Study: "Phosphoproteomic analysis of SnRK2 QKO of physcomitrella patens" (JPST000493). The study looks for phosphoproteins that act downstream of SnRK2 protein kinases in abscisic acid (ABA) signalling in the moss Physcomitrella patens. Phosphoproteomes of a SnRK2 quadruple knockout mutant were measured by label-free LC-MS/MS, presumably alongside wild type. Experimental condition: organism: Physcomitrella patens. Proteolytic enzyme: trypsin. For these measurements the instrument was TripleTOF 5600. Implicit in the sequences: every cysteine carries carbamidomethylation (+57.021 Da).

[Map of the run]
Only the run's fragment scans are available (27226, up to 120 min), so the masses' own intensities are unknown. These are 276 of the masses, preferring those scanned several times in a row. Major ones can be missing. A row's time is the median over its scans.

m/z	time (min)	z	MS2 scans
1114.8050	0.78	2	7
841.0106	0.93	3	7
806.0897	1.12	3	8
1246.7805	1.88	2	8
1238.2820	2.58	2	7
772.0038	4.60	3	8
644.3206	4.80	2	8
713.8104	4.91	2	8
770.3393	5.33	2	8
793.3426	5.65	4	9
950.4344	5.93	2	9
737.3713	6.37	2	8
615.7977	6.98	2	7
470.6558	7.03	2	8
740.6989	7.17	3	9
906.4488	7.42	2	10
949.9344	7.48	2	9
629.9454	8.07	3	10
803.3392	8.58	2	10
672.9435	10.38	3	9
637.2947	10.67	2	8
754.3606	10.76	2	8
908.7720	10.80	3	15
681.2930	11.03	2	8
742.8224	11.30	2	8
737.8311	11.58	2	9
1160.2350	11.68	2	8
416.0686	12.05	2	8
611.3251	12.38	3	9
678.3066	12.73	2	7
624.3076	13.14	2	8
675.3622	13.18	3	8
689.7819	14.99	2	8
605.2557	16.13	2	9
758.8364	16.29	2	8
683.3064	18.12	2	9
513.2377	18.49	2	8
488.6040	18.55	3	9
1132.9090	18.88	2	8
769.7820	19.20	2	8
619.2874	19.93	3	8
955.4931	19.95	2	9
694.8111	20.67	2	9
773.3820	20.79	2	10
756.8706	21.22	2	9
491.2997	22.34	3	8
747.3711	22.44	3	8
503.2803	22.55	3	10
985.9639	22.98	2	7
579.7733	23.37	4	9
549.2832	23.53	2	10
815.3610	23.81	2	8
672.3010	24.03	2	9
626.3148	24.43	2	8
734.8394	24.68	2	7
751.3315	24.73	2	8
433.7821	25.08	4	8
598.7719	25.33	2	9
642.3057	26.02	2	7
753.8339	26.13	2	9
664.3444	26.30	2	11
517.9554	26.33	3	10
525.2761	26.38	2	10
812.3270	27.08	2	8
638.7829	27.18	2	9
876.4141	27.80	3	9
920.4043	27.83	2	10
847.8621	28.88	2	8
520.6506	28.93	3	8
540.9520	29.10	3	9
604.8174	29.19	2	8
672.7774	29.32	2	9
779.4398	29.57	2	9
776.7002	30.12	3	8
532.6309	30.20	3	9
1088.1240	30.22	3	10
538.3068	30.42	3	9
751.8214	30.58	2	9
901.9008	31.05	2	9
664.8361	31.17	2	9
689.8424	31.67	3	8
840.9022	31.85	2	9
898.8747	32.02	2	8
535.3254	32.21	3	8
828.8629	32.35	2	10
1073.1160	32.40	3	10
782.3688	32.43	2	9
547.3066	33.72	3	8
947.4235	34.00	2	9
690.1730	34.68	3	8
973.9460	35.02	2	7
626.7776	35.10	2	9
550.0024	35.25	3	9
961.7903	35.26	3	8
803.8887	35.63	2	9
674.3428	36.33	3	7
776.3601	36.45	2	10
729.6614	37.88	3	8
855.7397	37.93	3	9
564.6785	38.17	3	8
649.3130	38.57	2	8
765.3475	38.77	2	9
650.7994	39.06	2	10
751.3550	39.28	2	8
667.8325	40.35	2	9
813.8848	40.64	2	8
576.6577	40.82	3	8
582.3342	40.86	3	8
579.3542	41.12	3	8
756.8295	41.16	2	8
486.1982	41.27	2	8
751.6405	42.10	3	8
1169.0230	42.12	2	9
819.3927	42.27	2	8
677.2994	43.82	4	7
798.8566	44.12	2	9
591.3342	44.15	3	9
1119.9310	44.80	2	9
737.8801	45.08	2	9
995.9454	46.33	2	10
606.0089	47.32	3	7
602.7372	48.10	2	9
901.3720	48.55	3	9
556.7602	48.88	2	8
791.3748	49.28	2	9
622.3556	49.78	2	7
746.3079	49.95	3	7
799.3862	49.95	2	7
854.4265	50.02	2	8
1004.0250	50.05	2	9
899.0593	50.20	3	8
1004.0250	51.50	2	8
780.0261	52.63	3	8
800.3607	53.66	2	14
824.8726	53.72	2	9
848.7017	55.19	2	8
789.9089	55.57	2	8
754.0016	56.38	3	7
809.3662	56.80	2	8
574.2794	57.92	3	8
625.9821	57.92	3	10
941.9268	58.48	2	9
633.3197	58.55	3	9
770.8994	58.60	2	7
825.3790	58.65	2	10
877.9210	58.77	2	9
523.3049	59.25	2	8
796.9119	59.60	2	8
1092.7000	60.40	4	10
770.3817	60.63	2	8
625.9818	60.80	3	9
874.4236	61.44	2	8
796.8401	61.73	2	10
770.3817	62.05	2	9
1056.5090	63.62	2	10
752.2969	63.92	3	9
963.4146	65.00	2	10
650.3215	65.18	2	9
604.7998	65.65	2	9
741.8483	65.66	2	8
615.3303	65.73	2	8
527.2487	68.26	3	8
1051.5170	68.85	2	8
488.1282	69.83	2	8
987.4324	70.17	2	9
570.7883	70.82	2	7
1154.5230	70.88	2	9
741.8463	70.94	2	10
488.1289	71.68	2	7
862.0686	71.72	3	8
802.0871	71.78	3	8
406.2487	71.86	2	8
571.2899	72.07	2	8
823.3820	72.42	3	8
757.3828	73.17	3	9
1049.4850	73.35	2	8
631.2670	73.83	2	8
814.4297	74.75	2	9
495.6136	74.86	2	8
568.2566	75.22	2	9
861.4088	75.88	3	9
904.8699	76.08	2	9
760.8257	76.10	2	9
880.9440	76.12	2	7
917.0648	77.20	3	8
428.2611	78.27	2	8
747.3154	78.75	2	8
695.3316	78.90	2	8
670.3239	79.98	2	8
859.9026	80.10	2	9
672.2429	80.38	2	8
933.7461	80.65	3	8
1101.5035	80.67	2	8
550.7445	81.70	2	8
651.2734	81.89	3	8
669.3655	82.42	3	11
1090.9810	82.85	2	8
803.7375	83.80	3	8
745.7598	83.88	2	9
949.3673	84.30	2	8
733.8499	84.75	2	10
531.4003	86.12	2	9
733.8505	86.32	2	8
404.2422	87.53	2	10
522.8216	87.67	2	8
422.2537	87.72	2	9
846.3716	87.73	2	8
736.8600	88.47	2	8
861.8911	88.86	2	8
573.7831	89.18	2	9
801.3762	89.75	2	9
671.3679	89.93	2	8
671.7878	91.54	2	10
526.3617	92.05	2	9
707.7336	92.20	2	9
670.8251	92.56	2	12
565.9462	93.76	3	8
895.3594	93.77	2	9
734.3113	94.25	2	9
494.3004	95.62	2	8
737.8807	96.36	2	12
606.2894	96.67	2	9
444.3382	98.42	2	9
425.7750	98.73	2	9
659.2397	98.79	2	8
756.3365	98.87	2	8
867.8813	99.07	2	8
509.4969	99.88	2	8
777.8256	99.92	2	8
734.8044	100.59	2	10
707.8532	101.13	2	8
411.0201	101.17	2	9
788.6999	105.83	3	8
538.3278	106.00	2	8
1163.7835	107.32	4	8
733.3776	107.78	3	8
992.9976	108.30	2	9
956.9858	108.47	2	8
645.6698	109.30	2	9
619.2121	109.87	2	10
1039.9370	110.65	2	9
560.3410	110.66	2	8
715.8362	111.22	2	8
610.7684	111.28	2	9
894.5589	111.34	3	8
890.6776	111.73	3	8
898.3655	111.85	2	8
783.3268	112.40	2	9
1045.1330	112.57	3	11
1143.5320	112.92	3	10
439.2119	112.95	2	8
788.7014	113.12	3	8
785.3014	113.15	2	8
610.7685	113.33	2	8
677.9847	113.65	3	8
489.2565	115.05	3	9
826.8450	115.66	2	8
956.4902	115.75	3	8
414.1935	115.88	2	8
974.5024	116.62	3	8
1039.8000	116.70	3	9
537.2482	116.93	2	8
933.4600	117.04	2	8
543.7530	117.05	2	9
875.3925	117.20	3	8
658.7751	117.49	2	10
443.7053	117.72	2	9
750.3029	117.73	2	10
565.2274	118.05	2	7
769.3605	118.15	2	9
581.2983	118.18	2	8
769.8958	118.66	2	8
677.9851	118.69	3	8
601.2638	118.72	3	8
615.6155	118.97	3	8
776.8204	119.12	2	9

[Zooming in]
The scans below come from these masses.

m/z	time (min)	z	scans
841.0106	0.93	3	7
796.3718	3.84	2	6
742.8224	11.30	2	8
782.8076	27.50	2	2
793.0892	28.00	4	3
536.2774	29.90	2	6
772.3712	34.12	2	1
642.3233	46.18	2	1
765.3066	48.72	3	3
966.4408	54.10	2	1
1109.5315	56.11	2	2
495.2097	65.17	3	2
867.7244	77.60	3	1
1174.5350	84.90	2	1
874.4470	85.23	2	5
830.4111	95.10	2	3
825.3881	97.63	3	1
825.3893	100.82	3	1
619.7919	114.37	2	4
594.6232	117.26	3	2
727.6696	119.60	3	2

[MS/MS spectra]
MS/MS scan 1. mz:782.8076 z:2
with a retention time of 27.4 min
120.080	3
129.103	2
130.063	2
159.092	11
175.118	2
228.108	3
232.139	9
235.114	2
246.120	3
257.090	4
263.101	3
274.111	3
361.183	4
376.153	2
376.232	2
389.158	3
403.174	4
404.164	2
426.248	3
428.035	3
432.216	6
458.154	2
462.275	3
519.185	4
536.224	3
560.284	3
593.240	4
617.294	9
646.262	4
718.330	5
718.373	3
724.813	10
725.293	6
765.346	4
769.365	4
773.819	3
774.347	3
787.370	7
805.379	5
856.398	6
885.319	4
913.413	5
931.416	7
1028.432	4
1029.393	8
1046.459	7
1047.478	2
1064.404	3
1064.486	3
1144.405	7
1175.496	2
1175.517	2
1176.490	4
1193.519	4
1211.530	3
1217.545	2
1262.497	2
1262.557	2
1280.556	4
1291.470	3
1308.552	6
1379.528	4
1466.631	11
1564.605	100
Fragment assignments: 175.118 y1 +R, 232.139 y2 +G, 361.183 y3 +E, 432.216 y4 +A, 560.284 y5 +Q, 617.294 y6 +G, 805.379 y8 +ST, 1029.393 y10 +GS(+79.97), 1144.405 y11 +D, 1291.470 y12 +F, 646.262 y12 2+, 536.224 b4, 593.240 b5 +G, 787.370 y8-H2O, 931.416 y10-H3PO4, 1046.459 y11-H3PO4, 1193.519 y12-H3PO4, 1280.556 y13-H3PO4, 403.174 b3-H2O, 246.120 a2, 1564.605 p, 120.080 imm. F, 159.092 imm. W
Candidate peptides: {"WSFDGS(+79.97)STGQAEGR": "leaning", "WSFDGSS(+79.97)TGQAEGR": "doubtful"}
The peaks do not settle the modification site.

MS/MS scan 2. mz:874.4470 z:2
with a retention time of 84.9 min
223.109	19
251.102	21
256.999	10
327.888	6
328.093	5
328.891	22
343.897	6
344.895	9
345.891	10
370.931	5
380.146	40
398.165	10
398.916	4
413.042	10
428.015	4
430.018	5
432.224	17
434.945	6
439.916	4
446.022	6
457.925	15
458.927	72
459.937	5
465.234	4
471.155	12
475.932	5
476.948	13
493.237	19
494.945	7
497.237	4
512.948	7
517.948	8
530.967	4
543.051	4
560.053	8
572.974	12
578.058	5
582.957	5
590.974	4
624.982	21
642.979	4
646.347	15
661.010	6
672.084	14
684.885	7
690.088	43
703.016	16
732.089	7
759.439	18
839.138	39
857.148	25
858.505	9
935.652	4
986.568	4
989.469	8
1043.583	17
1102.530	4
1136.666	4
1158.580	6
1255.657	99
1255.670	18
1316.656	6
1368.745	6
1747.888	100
Fragment assignments: 432.224 y4, 646.347 y6 +TI, 759.439 y7 +I, 858.505 y8 +V, 986.568 y9 +Q, 1043.583 y10 +G, 1255.670 y12 +PD, 1368.745 y13 +L, 684.885 y13 2+, 251.102 b2 +SY, 380.146 b3 +E, 493.237 b4 +L, 989.469 b9, 1102.530 b10 +I, 1316.656 b12 +TI, 223.109 a2, 465.234 a4, 1747.888 p, 398.165 internal-PDGQ, 497.237 internal-PDGQV
Candidate peptides: {"SYELPDGQVITIGAER": "confident"}

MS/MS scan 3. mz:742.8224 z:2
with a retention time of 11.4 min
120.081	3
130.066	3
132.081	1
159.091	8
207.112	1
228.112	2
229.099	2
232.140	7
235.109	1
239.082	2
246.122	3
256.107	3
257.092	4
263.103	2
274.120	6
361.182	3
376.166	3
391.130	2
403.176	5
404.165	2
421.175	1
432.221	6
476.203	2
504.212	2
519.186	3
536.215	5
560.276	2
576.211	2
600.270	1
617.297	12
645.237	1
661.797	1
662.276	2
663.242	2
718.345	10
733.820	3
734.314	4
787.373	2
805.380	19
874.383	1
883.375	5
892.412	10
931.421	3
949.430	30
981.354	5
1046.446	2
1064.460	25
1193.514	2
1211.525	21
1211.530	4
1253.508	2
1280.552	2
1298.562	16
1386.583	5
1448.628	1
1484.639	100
Fragment assignments: 232.140 y2 +GR, 361.182 y3 +E, 432.221 y4 +A, 560.276 y5 +Q, 617.297 y6 +G, 718.345 y7 +T, 805.380 y8 +S, 892.412 y9 +S, 949.430 y10 +G, 1064.460 y11 +D, 1211.530 y12 +F, 1298.562 y13 +S, 274.120 b2 +WS, 536.215 b4 +FD, 1253.508 b12, 600.270 y6-NH3, 787.373 y8-H2O, 931.421 y10-H2O, 1046.446 y11-H2O, 1193.514 y12-H2O, 1280.552 y13-H2O, 256.107 b2-H2O, 403.176 b3-H2O, 246.122 a2, 733.820 p-H2O 2+, 734.314 p-NH3 2+, 1484.639 p, 207.112 internal-SF-CO, 235.109 internal-SF, 263.103 internal-FD, 120.081 imm. F, 159.091 imm. W
Candidate peptides: {"WSFDGSSTGQAEGR": "confident"}

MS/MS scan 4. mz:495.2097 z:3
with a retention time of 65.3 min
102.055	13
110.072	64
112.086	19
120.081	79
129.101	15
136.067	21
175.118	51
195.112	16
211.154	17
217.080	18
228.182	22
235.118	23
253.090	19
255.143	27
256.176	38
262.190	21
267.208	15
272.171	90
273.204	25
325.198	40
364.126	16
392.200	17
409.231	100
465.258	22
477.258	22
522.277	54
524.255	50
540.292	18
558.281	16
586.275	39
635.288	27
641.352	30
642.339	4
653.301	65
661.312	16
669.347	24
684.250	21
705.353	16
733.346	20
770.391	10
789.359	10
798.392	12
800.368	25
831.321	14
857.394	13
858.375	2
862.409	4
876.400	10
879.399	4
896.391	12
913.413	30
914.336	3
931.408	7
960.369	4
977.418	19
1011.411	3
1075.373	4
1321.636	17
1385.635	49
Fragment assignments: 175.118 y1 +R, 272.171 y2 +P, 409.231 y3 +H, 524.255 y4 +D, 653.301 y5 +E, 800.368 y6 +F, 857.394 y7 +G, 256.176 b2 +RV, 684.250 b6, 831.321 b7 +F, 960.369 b8 +E, 255.143 y2-NH3, 392.200 y3-NH3, 635.288 y5-H2O, 896.391 y8-H2O, 120.081 b2-NH3 2+, 325.198 b3-H3PO4, 586.275 b6-H3PO4, 733.346 b7-H3PO4, 977.418 b9-H3PO4, 228.182 a2, 235.118 internal-HP, 102.055 imm. E, 110.072 imm. H, 112.086 imm. R-NH3
Candidate peptides: {"RVS(+79.97)M(+15.99)GGFEDHPR": "confident"}

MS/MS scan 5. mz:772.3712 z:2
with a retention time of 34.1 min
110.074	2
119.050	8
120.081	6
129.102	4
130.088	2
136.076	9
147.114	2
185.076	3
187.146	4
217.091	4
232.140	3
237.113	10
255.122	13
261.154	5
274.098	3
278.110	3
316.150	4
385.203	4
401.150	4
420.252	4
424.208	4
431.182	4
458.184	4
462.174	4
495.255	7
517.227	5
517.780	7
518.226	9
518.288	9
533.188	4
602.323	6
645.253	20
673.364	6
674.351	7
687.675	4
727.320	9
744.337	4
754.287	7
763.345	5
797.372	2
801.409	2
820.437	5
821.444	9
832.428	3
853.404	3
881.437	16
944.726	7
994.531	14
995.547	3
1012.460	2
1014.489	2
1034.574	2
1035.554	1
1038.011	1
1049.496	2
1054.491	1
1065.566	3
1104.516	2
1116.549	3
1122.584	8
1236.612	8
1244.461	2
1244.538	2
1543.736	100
Fragment assignments: 147.114 y1 +K, 261.154 y2 +N, 495.255 y4 +AY, 881.437 y8, 994.531 y9 +I, 1065.566 y10 +A, 1122.584 y11 +G, 1236.612 y12 +N, 1049.496 b11, 129.102 y1-H2O, 130.088 y1-NH3, 533.188 b6-NH3, 1543.736 p, 136.076 imm. Y
Candidate peptides: {"GSYNGAIDSALAYNK": "confident"}

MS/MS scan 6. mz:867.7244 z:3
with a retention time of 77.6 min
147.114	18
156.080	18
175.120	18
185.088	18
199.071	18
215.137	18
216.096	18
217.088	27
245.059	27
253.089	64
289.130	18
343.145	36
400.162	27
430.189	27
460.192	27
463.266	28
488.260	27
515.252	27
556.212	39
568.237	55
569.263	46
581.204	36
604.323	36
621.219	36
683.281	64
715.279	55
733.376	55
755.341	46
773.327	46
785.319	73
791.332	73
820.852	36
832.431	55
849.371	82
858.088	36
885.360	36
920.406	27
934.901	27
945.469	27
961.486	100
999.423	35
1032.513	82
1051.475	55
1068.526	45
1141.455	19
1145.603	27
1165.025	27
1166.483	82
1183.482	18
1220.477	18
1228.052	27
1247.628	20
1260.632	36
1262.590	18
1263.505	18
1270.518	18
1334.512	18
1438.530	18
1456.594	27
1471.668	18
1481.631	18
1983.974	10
Fragment assignments: 147.114 y1 +K, 604.323 y6, 733.376 y7 +E, 832.431 y8 +V, 961.486 y9 +E, 1032.513 y10 +A, 1145.603 y11 +L, 1260.632 y12 +D, 1165.025 y22 2+, 216.096 b3 +AGS, 1141.455 b12, 1270.518 b13 +E, 1228.052 y24-H2O 2+, 1438.530 b15-H2O, 1471.668 b16-H3PO4
Candidate peptides: {"AGSGATLS(+79.97)QSNSEADLAEVEDATVAK": "doubtful", "AGSGAT(+79.97)LSQSNSEADLAEVEDATVAK": "doubtful", "AGSGATLSQS(+79.97)NSEADLAEVEDATVAK": "doubtful", "AGSGATLSQSNS(+79.97)EADLAEVEDATVAK": "doubtful"}
The peaks do not settle the modification site.

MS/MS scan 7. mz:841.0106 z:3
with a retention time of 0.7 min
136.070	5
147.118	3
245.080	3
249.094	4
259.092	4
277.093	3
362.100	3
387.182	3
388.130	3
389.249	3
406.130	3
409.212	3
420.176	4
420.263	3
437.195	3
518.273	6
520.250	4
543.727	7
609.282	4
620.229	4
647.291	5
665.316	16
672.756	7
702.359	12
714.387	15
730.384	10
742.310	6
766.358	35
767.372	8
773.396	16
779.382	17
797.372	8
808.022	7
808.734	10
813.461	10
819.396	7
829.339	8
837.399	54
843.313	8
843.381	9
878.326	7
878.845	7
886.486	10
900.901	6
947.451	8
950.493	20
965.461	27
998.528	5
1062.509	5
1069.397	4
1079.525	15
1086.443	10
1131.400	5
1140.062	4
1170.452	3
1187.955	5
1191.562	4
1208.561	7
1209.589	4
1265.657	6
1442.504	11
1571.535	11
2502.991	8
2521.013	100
Fragment assignments: 518.273 y4, 665.316 y5 +M(+15.99), 766.358 y6 +T, 837.399 y7 +A, 950.493 y8 +L, 1079.525 y9 +E, 1208.561 y10 +E, 1069.397 b9, 1442.504 b12 +DEE, 1571.535 b13 +E, 878.326 b15 2+ +LA, 1131.400 b19 2+, 1187.955 b20 2+ +L, 702.359 y6-CH4SO, 773.396 y7-CH4SO, 819.396 y7-H2O, 886.486 y8-CH4SO, 1062.509 y9-NH3, 1191.562 y10-NH3, 1086.443 b10-H3PO4, 543.727 b10-H3PO4 2+, 672.756 b12-H3PO4 2+, 829.339 b15-H3PO4 2+, 2521.013 p, 388.130 internal-EEE, 406.130 internal-M(+15.99)EE
Candidate peptides: {"KKGS(+79.97)DEDNDDEEELATM(+15.99)EELK": "confident"}

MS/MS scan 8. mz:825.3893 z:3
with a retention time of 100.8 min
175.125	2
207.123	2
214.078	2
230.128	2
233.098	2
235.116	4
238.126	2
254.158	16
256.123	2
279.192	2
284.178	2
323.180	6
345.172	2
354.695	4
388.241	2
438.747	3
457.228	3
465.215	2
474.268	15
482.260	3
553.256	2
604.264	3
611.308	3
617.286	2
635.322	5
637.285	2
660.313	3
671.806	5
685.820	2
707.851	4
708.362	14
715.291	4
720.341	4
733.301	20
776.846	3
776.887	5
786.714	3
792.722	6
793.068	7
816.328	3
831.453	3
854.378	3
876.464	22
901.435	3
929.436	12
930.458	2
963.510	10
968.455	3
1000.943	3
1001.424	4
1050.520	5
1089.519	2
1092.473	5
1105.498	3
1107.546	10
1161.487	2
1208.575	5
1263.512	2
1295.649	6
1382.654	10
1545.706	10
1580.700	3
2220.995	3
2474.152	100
Fragment assignments: 474.268 y4, 354.695 y6 2+ +PH, 876.464 y8 +PA, 438.747 y8 2+, 963.510 y9 +S, 482.260 y9 2+, 1050.520 y10 +S, 1107.546 y11 +G, 1295.649 y13 +ST, 1382.654 y14 +S, 1545.706 y15 +Y, 2220.995 y21, 254.158 b2 +RP, 733.301 b6, 929.436 b8 +PV, 465.215 b8 2+, 1092.473 b9 +Y, 1000.943 b19 2+, 323.180 b3-H3PO4, 635.322 b6-H3PO4, 715.291 b6-H2O, 831.453 b8-H3PO4, 1161.487 b10-H2O, 1580.700 b15-H2O, 792.722 p-H3PO4 3+, 2474.152 p, 207.123 internal-PH-CO, 235.116 internal-PH
Candidate peptides: {"RPS(+79.97)PTNPVYSSTGSSPAPHPTTR": "confident"}

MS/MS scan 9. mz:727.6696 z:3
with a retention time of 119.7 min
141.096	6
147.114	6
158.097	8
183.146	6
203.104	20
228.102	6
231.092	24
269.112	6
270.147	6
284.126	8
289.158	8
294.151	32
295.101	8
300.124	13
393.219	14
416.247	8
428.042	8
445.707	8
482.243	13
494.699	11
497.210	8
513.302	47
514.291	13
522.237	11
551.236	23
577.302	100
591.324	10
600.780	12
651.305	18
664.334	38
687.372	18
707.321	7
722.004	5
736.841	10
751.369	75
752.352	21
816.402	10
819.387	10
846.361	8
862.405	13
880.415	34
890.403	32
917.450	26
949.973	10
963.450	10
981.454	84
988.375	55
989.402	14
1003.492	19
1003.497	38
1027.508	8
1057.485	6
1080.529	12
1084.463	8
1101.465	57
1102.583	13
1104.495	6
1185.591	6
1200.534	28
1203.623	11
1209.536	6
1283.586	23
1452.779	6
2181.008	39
Fragment assignments: 147.114 y1 +K, 294.151 y2 +M(+15.99), 393.219 y3 +V, 577.302 y5 +PS, 289.158 y5 2+, 664.334 y6 +S, 751.369 y7 +S, 880.415 y8 +E, 981.454 y9 +T, 1080.529 y10 +V, 988.375 b10, 494.699 b10 2+, 1101.465 b11 +L, 551.236 b11 2+, 1200.534 b12 +V, 600.780 b12 2+, 651.305 b13 2+ +T, 513.302 y5-CH4SO, 687.372 y7-CH4SO, 862.405 y8-H2O, 963.450 y9-H2O, 819.387 b9-H3PO4, 890.403 b10-H3PO4, 445.707 b10-H3PO4 2+, 1003.497 b11-H3PO4, 1084.463 b11-NH3, 1102.583 b12-H3PO4, 1203.623 b13-H3PO4, 1283.586 b13-H2O, 722.004 p-NH3 3+, 2181.008 p
Candidate peptides: {"NAGSTHPT(+79.97)AALVTESSPSVM(+15.99)K": "doubtful", "NAGS(+79.97)THPTAALVTESSPSVM(+15.99)K": "doubtful", "NAGST(+79.97)HPTAALVTESSPSVM(+15.99)K": "doubtful"}
The peaks do not settle the modification site.

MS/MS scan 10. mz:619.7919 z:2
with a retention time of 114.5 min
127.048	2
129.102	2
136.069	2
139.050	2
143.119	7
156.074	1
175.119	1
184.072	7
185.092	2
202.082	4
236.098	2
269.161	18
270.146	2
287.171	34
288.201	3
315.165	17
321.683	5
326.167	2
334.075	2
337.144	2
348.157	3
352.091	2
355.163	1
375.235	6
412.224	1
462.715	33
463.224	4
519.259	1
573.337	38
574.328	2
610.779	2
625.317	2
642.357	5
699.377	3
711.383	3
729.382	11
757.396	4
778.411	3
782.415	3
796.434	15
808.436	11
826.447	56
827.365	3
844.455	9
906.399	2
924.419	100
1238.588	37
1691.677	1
Fragment assignments: 175.119 y1 +R, 288.201 y2 +I, 375.235 y3 +S, 573.337 y5 +PT, 827.365 y7 +SS(+79.97), 924.419 y8 +P, 462.715 y8 2+, 519.259 y9 2+ +I, 202.082 b3 +GSG, 315.165 b4 +I, 412.224 b5 +P, 642.357 y6-H3PO4, 321.683 y6-H3PO4 2+, 729.382 y7-H3PO4, 826.447 y8-H3PO4, 906.399 y8-H2O, 127.048 b2-H2O, 184.072 b3-H2O, 287.171 a4, 610.779 p-H2O 2+, 185.092 internal-PS, 352.091 internal-PSS(+79.97)
Candidate peptides: {"GSGIPSS(+79.97)PTSIR": "confident"}

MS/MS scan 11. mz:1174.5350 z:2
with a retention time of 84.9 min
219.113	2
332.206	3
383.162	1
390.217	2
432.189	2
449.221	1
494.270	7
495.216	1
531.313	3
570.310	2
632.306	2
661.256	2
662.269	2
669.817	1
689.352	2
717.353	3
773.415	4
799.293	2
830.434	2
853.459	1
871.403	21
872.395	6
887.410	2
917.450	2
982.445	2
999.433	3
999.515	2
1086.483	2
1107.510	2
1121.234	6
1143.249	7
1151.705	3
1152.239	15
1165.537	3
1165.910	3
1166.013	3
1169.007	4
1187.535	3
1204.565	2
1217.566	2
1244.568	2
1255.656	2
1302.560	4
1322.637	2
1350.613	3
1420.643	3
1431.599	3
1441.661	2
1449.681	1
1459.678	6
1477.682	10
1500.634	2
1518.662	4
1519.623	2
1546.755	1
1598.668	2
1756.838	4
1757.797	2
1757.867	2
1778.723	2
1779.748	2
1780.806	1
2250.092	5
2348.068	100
Fragment assignments: 494.270 y4, 661.256 y5 +S(+79.97), 871.403 y7 +PL, 1086.483 y9 +SQ, 1187.535 y10 +T, 1302.560 y11 +D, 1431.599 y12 +E, 1518.662 y13 +S, 1778.723 y15 +M(+15.99)L, 570.310 b5, 717.353 b6 +M(+15.99), 830.434 b7 +L, 917.450 b8 +S, 1477.682 b13, 773.415 y7-H3PO4, 982.445 y8-NH3, 1204.565 y11-H3PO4, 1420.643 y13-H3PO4, 1500.634 y13-H2O, 1244.568 b11-H2O, 1459.678 b13-H2O, 1756.838 b16-H3PO4, 689.352 a6, 1449.681 a13, 1165.537 p-H2O 2+, 1166.013 p-NH3 2+, 2348.068 p
Candidate peptides: {"LLDVEM(+15.99)LSEDTSQPLS(+79.97)PSYK": "confident"}

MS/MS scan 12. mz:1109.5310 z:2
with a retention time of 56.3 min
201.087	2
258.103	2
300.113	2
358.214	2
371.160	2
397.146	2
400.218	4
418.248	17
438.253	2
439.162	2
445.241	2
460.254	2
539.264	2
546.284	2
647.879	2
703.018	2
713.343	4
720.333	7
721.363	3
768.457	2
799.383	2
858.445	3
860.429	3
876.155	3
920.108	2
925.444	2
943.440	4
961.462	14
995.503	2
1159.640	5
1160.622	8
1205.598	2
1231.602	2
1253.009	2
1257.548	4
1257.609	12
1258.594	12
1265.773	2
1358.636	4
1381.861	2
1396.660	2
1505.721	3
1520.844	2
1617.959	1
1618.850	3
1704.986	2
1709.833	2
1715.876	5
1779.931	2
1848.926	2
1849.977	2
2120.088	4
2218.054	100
Fragment assignments: 439.162 y3 +S(+79.97)PR, 720.333 y6 +PLA, 1257.609 y11, 1358.636 y12 +T, 1505.721 y13 +F, 1715.876 y15 +PI, 858.445 y15 2+, 713.343 b8, 860.429 b9 +F, 961.462 b10 +T, 1159.640 y11-H3PO4, 1520.844 y14-H3PO4, 943.440 b10-H2O, 1848.926 b19-H3PO4, 2218.054 p, 358.214 internal-PIF
Candidate peptides: {"SGEAASPIFTPPQSQPLAS(+79.97)PR": "fairly confident"}

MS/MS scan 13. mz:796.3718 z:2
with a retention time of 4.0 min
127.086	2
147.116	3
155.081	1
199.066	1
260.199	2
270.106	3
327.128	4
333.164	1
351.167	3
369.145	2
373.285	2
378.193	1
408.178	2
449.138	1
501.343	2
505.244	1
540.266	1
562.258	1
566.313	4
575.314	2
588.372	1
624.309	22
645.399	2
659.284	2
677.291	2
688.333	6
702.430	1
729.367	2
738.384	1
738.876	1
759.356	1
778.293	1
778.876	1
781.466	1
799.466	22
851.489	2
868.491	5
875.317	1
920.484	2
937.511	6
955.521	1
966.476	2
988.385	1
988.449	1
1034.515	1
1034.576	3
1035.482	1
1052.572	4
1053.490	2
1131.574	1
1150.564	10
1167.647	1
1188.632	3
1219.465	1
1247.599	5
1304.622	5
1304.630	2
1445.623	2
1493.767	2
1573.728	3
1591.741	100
Fragment assignments: 147.116 y1 +K, 260.199 y2 +L, 373.285 y3 +L, 501.343 y5 +GA, 588.372 y6 +S, 645.399 y7 +G, 799.466 y9 +PG, 966.476 y10 +S(+79.97), 1053.490 y11 +S, 1150.564 y12 +P, 1247.599 y13 +P, 624.309 y13 2+, 1304.622 y14 +G, 688.333 y15 2+ +A, 1219.465 b14, 1445.623 b16 +LL, 781.466 y9-H2O, 868.491 y10-H3PO4, 955.521 y11-H3PO4, 1035.482 y11-H2O, 1052.572 y12-H3PO4, 575.314 y13-H3PO4 2+, 270.106 b3-H2O, 327.128 b4-H2O, 1591.741 p, 127.086 internal-GP-CO, 155.081 internal-GP
Candidate peptides: {"ESAGPPSS(+79.97)PGGSGALLK": "confident"}

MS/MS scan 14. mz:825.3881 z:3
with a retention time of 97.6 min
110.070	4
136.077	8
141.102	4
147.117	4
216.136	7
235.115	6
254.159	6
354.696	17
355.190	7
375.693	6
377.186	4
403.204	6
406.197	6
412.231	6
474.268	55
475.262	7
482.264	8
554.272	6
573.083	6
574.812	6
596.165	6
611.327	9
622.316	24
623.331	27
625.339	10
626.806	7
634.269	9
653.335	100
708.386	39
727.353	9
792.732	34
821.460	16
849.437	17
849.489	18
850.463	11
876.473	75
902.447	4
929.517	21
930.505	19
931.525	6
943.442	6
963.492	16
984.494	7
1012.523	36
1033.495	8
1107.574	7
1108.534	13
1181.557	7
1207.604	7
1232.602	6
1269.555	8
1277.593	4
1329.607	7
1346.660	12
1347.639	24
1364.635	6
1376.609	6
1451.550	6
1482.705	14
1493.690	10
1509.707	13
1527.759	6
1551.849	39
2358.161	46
Fragment assignments: 474.268 y4, 611.327 y5 +H, 708.386 y6 +P, 354.696 y6 2+, 876.473 y8 +PA, 963.492 y9 +S, 1107.574 y11 +GS, 554.272 y11 2+, 254.159 b2 +RP, 653.335 b6, 375.693 b7 2+ +P, 1012.523 b9 +VY, 1033.495 y10-NH3, 1364.635 y14-H3PO4, 625.339 a6, 792.732 p-H3PO4 3+, 110.070 imm. H, 136.077 imm. Y
Candidate peptides: {"RPSPTNPVYSS(+79.97)TGSSPAPHPTTR": "tentative", "RPSPTNPVYSST(+79.97)GSSPAPHPTTR": "doubtful", "RPSPTNPVYS(+79.97)STGSSPAPHPTTR": "doubtful"}
The peaks do not settle the modification site.

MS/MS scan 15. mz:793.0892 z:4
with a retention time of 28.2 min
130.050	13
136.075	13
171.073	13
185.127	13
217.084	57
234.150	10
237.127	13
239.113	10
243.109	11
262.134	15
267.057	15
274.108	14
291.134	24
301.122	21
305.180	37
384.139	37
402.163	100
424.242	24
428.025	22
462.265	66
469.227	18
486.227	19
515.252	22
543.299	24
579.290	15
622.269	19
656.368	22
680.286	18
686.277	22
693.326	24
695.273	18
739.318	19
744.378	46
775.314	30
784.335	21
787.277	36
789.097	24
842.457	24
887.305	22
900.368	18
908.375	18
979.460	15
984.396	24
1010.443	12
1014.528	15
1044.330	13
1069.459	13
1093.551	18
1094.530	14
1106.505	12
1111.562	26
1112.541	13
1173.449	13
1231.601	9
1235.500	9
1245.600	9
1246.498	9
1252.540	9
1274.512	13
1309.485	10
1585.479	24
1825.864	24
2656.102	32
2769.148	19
Fragment assignments: 305.180 y3 +TGK, 543.299 y5 +TH, 656.368 y6 +L, 842.457 y7 +W, 1111.562 y10 +PGD, 1825.864 y16, 1235.500 y22 2+, 217.084 b2 +TD, 274.108 b3 +G, 402.163 b4 +Q, 515.252 b5 +I, 1093.551 y10-H2O, 1094.530 y10-NH3, 1231.601 y11-NH3, 1246.498 b13-H3PO4, 243.109 internal-NAG
Candidate peptides: {"TDGQIANAGS(+79.97)M(+15.99)SDPEHVDHPGDWLTHTGK": "tentative", "TDGQIANAGSM(+15.99)S(+79.97)DPEHVDHPGDWLTHTGK": "tentative"}
The peaks do not settle the modification site.

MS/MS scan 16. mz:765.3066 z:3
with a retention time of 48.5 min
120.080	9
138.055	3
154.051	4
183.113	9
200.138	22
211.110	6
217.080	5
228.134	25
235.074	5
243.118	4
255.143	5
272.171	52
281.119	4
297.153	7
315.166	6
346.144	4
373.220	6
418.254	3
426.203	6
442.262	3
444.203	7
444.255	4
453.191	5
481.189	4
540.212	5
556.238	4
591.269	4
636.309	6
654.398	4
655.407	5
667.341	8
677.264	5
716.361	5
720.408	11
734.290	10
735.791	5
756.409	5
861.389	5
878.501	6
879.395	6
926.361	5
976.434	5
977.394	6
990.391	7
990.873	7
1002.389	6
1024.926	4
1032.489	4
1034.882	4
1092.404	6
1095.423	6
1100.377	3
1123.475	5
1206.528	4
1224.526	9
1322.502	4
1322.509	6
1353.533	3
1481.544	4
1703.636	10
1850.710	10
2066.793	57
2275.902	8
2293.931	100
Fragment assignments: 272.171 y2 +PR, 453.191 y3 +T(+79.97), 540.212 y4 +S, 677.264 y5 +H, 734.290 y6 +G, 977.394 y9 +GGE, 1092.404 y10 +D, 1322.502 y12 +TE, 1703.636 y15 +SM(+15.99)F, 1850.710 y16 +F, 990.391 y17 2+ +E, 2066.793 y18 +S, 228.134 b2 +NL, 315.166 b3 +S, 444.203 b4 +E, 591.269 b5 +F, 255.143 y2-NH3, 636.309 y6-H3PO4, 879.395 y9-H3PO4, 1123.475 y11-H3PO4, 1224.526 y12-H3PO4, 211.110 b2-NH3, 297.153 b3-H2O, 426.203 b4-H2O, 200.138 a2, 217.080 internal-SE, 235.074 internal-SM(+15.99), 120.080 imm. F
Candidate peptides: {"NLSEFSM(+15.99)FTEDGGEGHST(+79.97)PR": "tentative", "NLSEFSM(+15.99)FTEDGGEGHS(+79.97)TPR": "tentative"}
The peaks do not settle the modification site.

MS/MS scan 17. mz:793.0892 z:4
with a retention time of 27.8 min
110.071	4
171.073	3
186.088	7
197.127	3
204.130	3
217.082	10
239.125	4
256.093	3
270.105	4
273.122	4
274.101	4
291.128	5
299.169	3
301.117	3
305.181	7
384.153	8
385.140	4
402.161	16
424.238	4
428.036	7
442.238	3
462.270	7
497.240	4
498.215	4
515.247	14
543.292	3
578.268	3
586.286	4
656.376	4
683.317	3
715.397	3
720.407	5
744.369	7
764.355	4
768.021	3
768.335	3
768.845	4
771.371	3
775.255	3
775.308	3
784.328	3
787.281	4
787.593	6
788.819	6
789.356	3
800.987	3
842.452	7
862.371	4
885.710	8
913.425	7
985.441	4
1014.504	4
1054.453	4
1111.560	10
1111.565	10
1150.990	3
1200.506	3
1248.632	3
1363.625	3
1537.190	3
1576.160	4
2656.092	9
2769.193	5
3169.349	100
Fragment assignments: 305.181 y3 +TGK, 442.238 y4 +H, 543.292 y5 +T, 656.376 y6 +L, 842.452 y7 +W, 1014.504 y9 +GD, 1111.560 y10 +P, 1248.632 y11 +H, 1363.625 y12 +D, 913.425 y16 2+, 1054.453 y18 2+ +S(+79.97)D, 885.710 y24 3+, 217.082 b2 +TD, 274.101 b3 +G, 402.161 b4 +Q, 515.247 b5 +I, 586.286 b6 +A, 771.371 b8 +NA, 424.238 y4-H2O, 1150.990 y21-H3PO4 2+, 256.093 b3-H2O, 384.153 b4-H2O, 385.140 b4-NH3, 497.240 b5-H2O, 498.215 b5-NH3, 788.819 p-NH3 4+, 3169.349 p, 301.117 internal-DGQ, 110.071 imm. H
Candidate peptides: {"TDGQIANAGSM(+15.99)S(+79.97)DPEHVDHPGDWLTHTGK": "fairly confident", "TDGQIANAGS(+79.97)M(+15.99)SDPEHVDHPGDWLTHTGK": "doubtful"}
The peaks do not settle the modification site.

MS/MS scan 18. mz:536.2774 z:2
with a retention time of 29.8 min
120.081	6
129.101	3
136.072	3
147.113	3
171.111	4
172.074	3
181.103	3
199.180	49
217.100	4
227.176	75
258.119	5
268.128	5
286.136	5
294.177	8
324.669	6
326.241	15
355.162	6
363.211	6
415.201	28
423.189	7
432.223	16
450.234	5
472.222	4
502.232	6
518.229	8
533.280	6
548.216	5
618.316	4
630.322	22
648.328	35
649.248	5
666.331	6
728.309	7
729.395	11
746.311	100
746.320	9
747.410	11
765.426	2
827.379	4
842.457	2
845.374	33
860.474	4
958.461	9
Fragment assignments: 147.113 y1 +K, 294.177 y2 +F, 548.216 y4 +SS(+79.97), 649.248 y5 +T, 746.311 y6 +P, 845.374 y7 +V, 423.189 y7 2+, 958.461 y8 +L, 227.176 b2 +IL, 326.241 b3 +V, 129.101 y1-H2O, 450.234 y4-H3PO4, 648.328 y6-H3PO4, 728.309 y6-H2O, 324.669 y6-H3PO4 2+, 747.410 y7-H3PO4, 827.379 y7-H2O, 860.474 y8-H3PO4, 199.180 a2, 268.128 internal-PTS-H2O, 286.136 internal-PTS, 120.081 imm. F
Candidate peptides: {"ILVPTSS(+79.97)FK": "tentative", "ILVPTS(+79.97)SFK": "tentative"}
The peaks do not settle the modification site.

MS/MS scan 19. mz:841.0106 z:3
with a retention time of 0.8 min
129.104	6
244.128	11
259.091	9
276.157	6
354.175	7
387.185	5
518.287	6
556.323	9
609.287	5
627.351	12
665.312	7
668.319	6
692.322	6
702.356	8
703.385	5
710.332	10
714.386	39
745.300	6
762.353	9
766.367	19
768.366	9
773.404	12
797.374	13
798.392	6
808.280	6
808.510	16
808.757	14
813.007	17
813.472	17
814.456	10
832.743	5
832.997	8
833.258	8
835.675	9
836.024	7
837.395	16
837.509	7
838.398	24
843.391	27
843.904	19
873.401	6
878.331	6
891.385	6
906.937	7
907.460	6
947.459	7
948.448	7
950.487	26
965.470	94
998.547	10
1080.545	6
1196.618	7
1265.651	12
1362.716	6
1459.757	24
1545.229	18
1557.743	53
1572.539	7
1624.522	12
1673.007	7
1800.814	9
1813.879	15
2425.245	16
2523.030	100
Same precursor as scan 7 and at about the same time. Recurring here: scan 7's b15 2+, y5, y6, y7 and y8.
Fragment assignments: 518.287 y4, 665.312 y5 +M(+15.99), 766.367 y6 +T, 837.395 y7 +A, 950.487 y8 +L, 129.104 b2 2+ +KK, 878.331 b15 2+, 773.404 y7-CH4SO
Candidate peptides: {"KKGS(+79.97)DEDNDDEEELATM(+15.99)EELK": "fairly confident"}

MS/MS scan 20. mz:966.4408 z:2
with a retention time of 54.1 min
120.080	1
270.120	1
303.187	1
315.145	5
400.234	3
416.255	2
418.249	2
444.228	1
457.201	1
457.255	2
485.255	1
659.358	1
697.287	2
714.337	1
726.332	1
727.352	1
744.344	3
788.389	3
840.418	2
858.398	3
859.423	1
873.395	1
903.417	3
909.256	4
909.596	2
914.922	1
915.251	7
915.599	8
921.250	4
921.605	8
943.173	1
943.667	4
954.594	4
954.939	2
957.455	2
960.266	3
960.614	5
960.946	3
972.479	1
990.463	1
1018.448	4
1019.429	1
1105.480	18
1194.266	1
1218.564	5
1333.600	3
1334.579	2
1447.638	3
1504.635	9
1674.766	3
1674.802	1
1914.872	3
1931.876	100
Fragment assignments: 416.255 y3 +IQR, 659.358 y5 +QD, 788.389 y6 +Q(+0.98), 903.417 y7 +D, 1018.448 y8 +D, 1105.480 y9 +S, 1218.564 y10 +I, 1333.600 y11 +D, 1447.638 y12 +N, 1504.635 y13 +G, 1674.766 y15 +GL, 873.395 y16 2+ +A, 315.145 b3 +WAG, 485.255 b5 +LG, 697.287 b7-NH3, 457.255 a5, 1931.876 p
Candidate peptides: {"WAGLGNDISDDQ(+0.98)QDIQR": "fairly confident", "WAGLGNDISDDQQ(+0.98)DIQR": "doubtful"}
The peaks do not settle the modification site.

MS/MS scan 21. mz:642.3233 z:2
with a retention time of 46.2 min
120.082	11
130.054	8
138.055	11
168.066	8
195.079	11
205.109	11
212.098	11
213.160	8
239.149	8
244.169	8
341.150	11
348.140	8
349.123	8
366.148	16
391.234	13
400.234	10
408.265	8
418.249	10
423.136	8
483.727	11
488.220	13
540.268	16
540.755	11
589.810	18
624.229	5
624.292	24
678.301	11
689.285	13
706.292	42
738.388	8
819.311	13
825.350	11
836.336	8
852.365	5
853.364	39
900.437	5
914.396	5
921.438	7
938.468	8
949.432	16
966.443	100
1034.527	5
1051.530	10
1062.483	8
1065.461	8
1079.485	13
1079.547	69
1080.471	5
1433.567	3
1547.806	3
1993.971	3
Fragment assignments: 366.148 b3 +NNH, 706.292 b6 +PNE, 853.364 b7 +F, 966.443 b8 +L, 483.727 b8 2+, 1079.547 b9 +L, 540.268 b9 2+, 589.810 b10 2+ +V, 348.140 b3-H2O, 349.123 b3-NH3, 836.336 b7-NH3, 949.432 b8-NH3, 678.301 a6, 1051.530 a9, 213.160 internal-LV, 341.150 internal-PNE, 120.082 imm. F
Candidate peptides: {"NNHPNEFLLVS": "confident"}

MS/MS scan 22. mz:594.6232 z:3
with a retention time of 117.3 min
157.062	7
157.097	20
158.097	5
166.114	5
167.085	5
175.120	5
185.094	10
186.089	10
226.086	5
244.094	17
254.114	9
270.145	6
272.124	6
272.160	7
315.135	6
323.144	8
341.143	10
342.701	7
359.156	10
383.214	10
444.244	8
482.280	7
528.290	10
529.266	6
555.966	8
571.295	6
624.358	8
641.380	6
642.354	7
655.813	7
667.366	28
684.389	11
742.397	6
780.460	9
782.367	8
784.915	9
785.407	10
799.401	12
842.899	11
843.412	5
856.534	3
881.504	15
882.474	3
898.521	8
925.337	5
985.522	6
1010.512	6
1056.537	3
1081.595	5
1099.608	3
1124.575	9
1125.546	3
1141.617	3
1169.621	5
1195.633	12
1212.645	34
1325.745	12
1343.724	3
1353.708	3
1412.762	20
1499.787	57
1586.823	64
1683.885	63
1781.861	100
Fragment assignments: 175.120 y1 +R, 166.114 y2 2+ +R, 782.367 y6, 1125.546 y9 +ETI, 655.813 y11 2+ +AN, 799.401 y14 2+ +SSI, 842.899 y15 2+ +S, 185.094 b2 +PS, 272.124 b3 +S, 359.156 b4 +S, 684.389 y6-H3PO4, 342.701 y6-H3PO4 2+, 898.521 y8-H3PO4, 1141.617 y10-H3PO4, 1212.645 y11-H3PO4, 1325.745 y12-H3PO4, 1412.762 y13-H3PO4, 1499.787 y14-H3PO4, 1586.823 y15-H3PO4, 167.085 b2-H2O, 254.114 b3-H2O, 341.143 b4-H2O, 157.097 a2, 1781.861 p, 186.089 internal-AN, 244.094 internal-NE, 272.160 internal-SIA
Candidate peptides: {"PSSSIANETIGQVS(+79.97)RR": "confident"}

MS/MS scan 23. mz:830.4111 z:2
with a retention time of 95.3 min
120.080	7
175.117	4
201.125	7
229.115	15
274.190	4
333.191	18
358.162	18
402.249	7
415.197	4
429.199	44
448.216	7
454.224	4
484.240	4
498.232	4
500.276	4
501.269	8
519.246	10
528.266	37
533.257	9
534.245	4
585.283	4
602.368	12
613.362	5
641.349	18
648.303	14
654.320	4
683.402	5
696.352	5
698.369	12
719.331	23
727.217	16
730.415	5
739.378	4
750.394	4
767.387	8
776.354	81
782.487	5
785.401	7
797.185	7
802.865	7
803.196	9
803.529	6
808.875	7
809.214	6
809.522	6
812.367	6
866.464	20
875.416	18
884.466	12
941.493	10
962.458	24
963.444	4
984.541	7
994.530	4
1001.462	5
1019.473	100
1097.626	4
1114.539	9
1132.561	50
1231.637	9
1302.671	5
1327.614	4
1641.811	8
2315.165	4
Fragment assignments: 175.117 y1 +R, 333.191 y3 +SA, 448.216 y4 +D, 519.246 y5 +A, 648.303 y6 +E, 719.331 y7 +A, 776.354 y8 +G, 875.416 y9 +V, 962.458 y10 +S, 1019.473 y11 +G, 1132.561 y12 +L, 1231.637 y13 +V, 1302.671 y14 +A, 229.115 b2 +DI, 358.162 b3 +E, 429.199 b4 +A, 528.266 b5 +V, 641.349 b6 +L, 698.369 b7 +G, 785.401 b8 +S, 884.466 b9 +V, 941.493 b10 +G, 1327.614 b14, 1001.462 y11-H2O, 1114.539 y12-H2O, 767.387 b8-H2O, 866.464 b9-H2O, 994.530 b11-H2O, 201.125 a2
Candidate peptides: {"DIEAVLGSVGAEADSAR": "confident"}

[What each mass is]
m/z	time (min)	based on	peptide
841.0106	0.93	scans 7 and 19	KKGS(+79.97)DEDNDDEEELATM(+15.99)EELK
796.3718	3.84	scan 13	ESAGPPSS(+79.97)PGGSGALLK
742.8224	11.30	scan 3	WSFDGSSTGQAEGR
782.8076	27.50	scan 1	WSFDGS(+79.97)STGQAEGR (site uncertain)
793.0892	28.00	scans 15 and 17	TDGQIANAGSM(+15.99)S(+79.97)DPEHVDHPGDWLTHTGK (site uncertain)
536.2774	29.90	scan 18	ILVPTSS(+79.97)FK (site uncertain)
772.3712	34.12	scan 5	GSYNGAIDSALAYNK
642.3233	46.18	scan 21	NNHPNEFLLVS
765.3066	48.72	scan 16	NLSEFSM(+15.99)FTEDGGEGHST(+79.97)PR (site uncertain)
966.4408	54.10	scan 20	WAGLGNDISDDQ(+0.98)QDIQR (site uncertain)
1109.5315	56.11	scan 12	SGEAASPIFTPPQSQPLAS(+79.97)PR
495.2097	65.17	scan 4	RVS(+79.97)M(+15.99)GGFEDHPR
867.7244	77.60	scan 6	AGSGATLS(+79.97)QSNSEADLAEVEDATVAK (site uncertain)
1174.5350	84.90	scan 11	LLDVEM(+15.99)LSEDTSQPLS(+79.97)PSYK
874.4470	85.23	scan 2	SYELPDGQVITIGAER
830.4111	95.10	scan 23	DIEAVLGSVGAEADSAR
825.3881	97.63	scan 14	RPSPTNPVYSS(+79.97)TGSSPAPHPTTR (site uncertain)
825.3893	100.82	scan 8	RPS(+79.97)PTNPVYSSTGSSPAPHPTTR
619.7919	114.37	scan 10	GSGIPSS(+79.97)PTSIR
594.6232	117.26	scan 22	PSSSIANETIGQVS(+79.97)RR
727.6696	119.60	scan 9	NAGSTHPT(+79.97)AALVTESSPSVM(+15.99)K (site uncertain)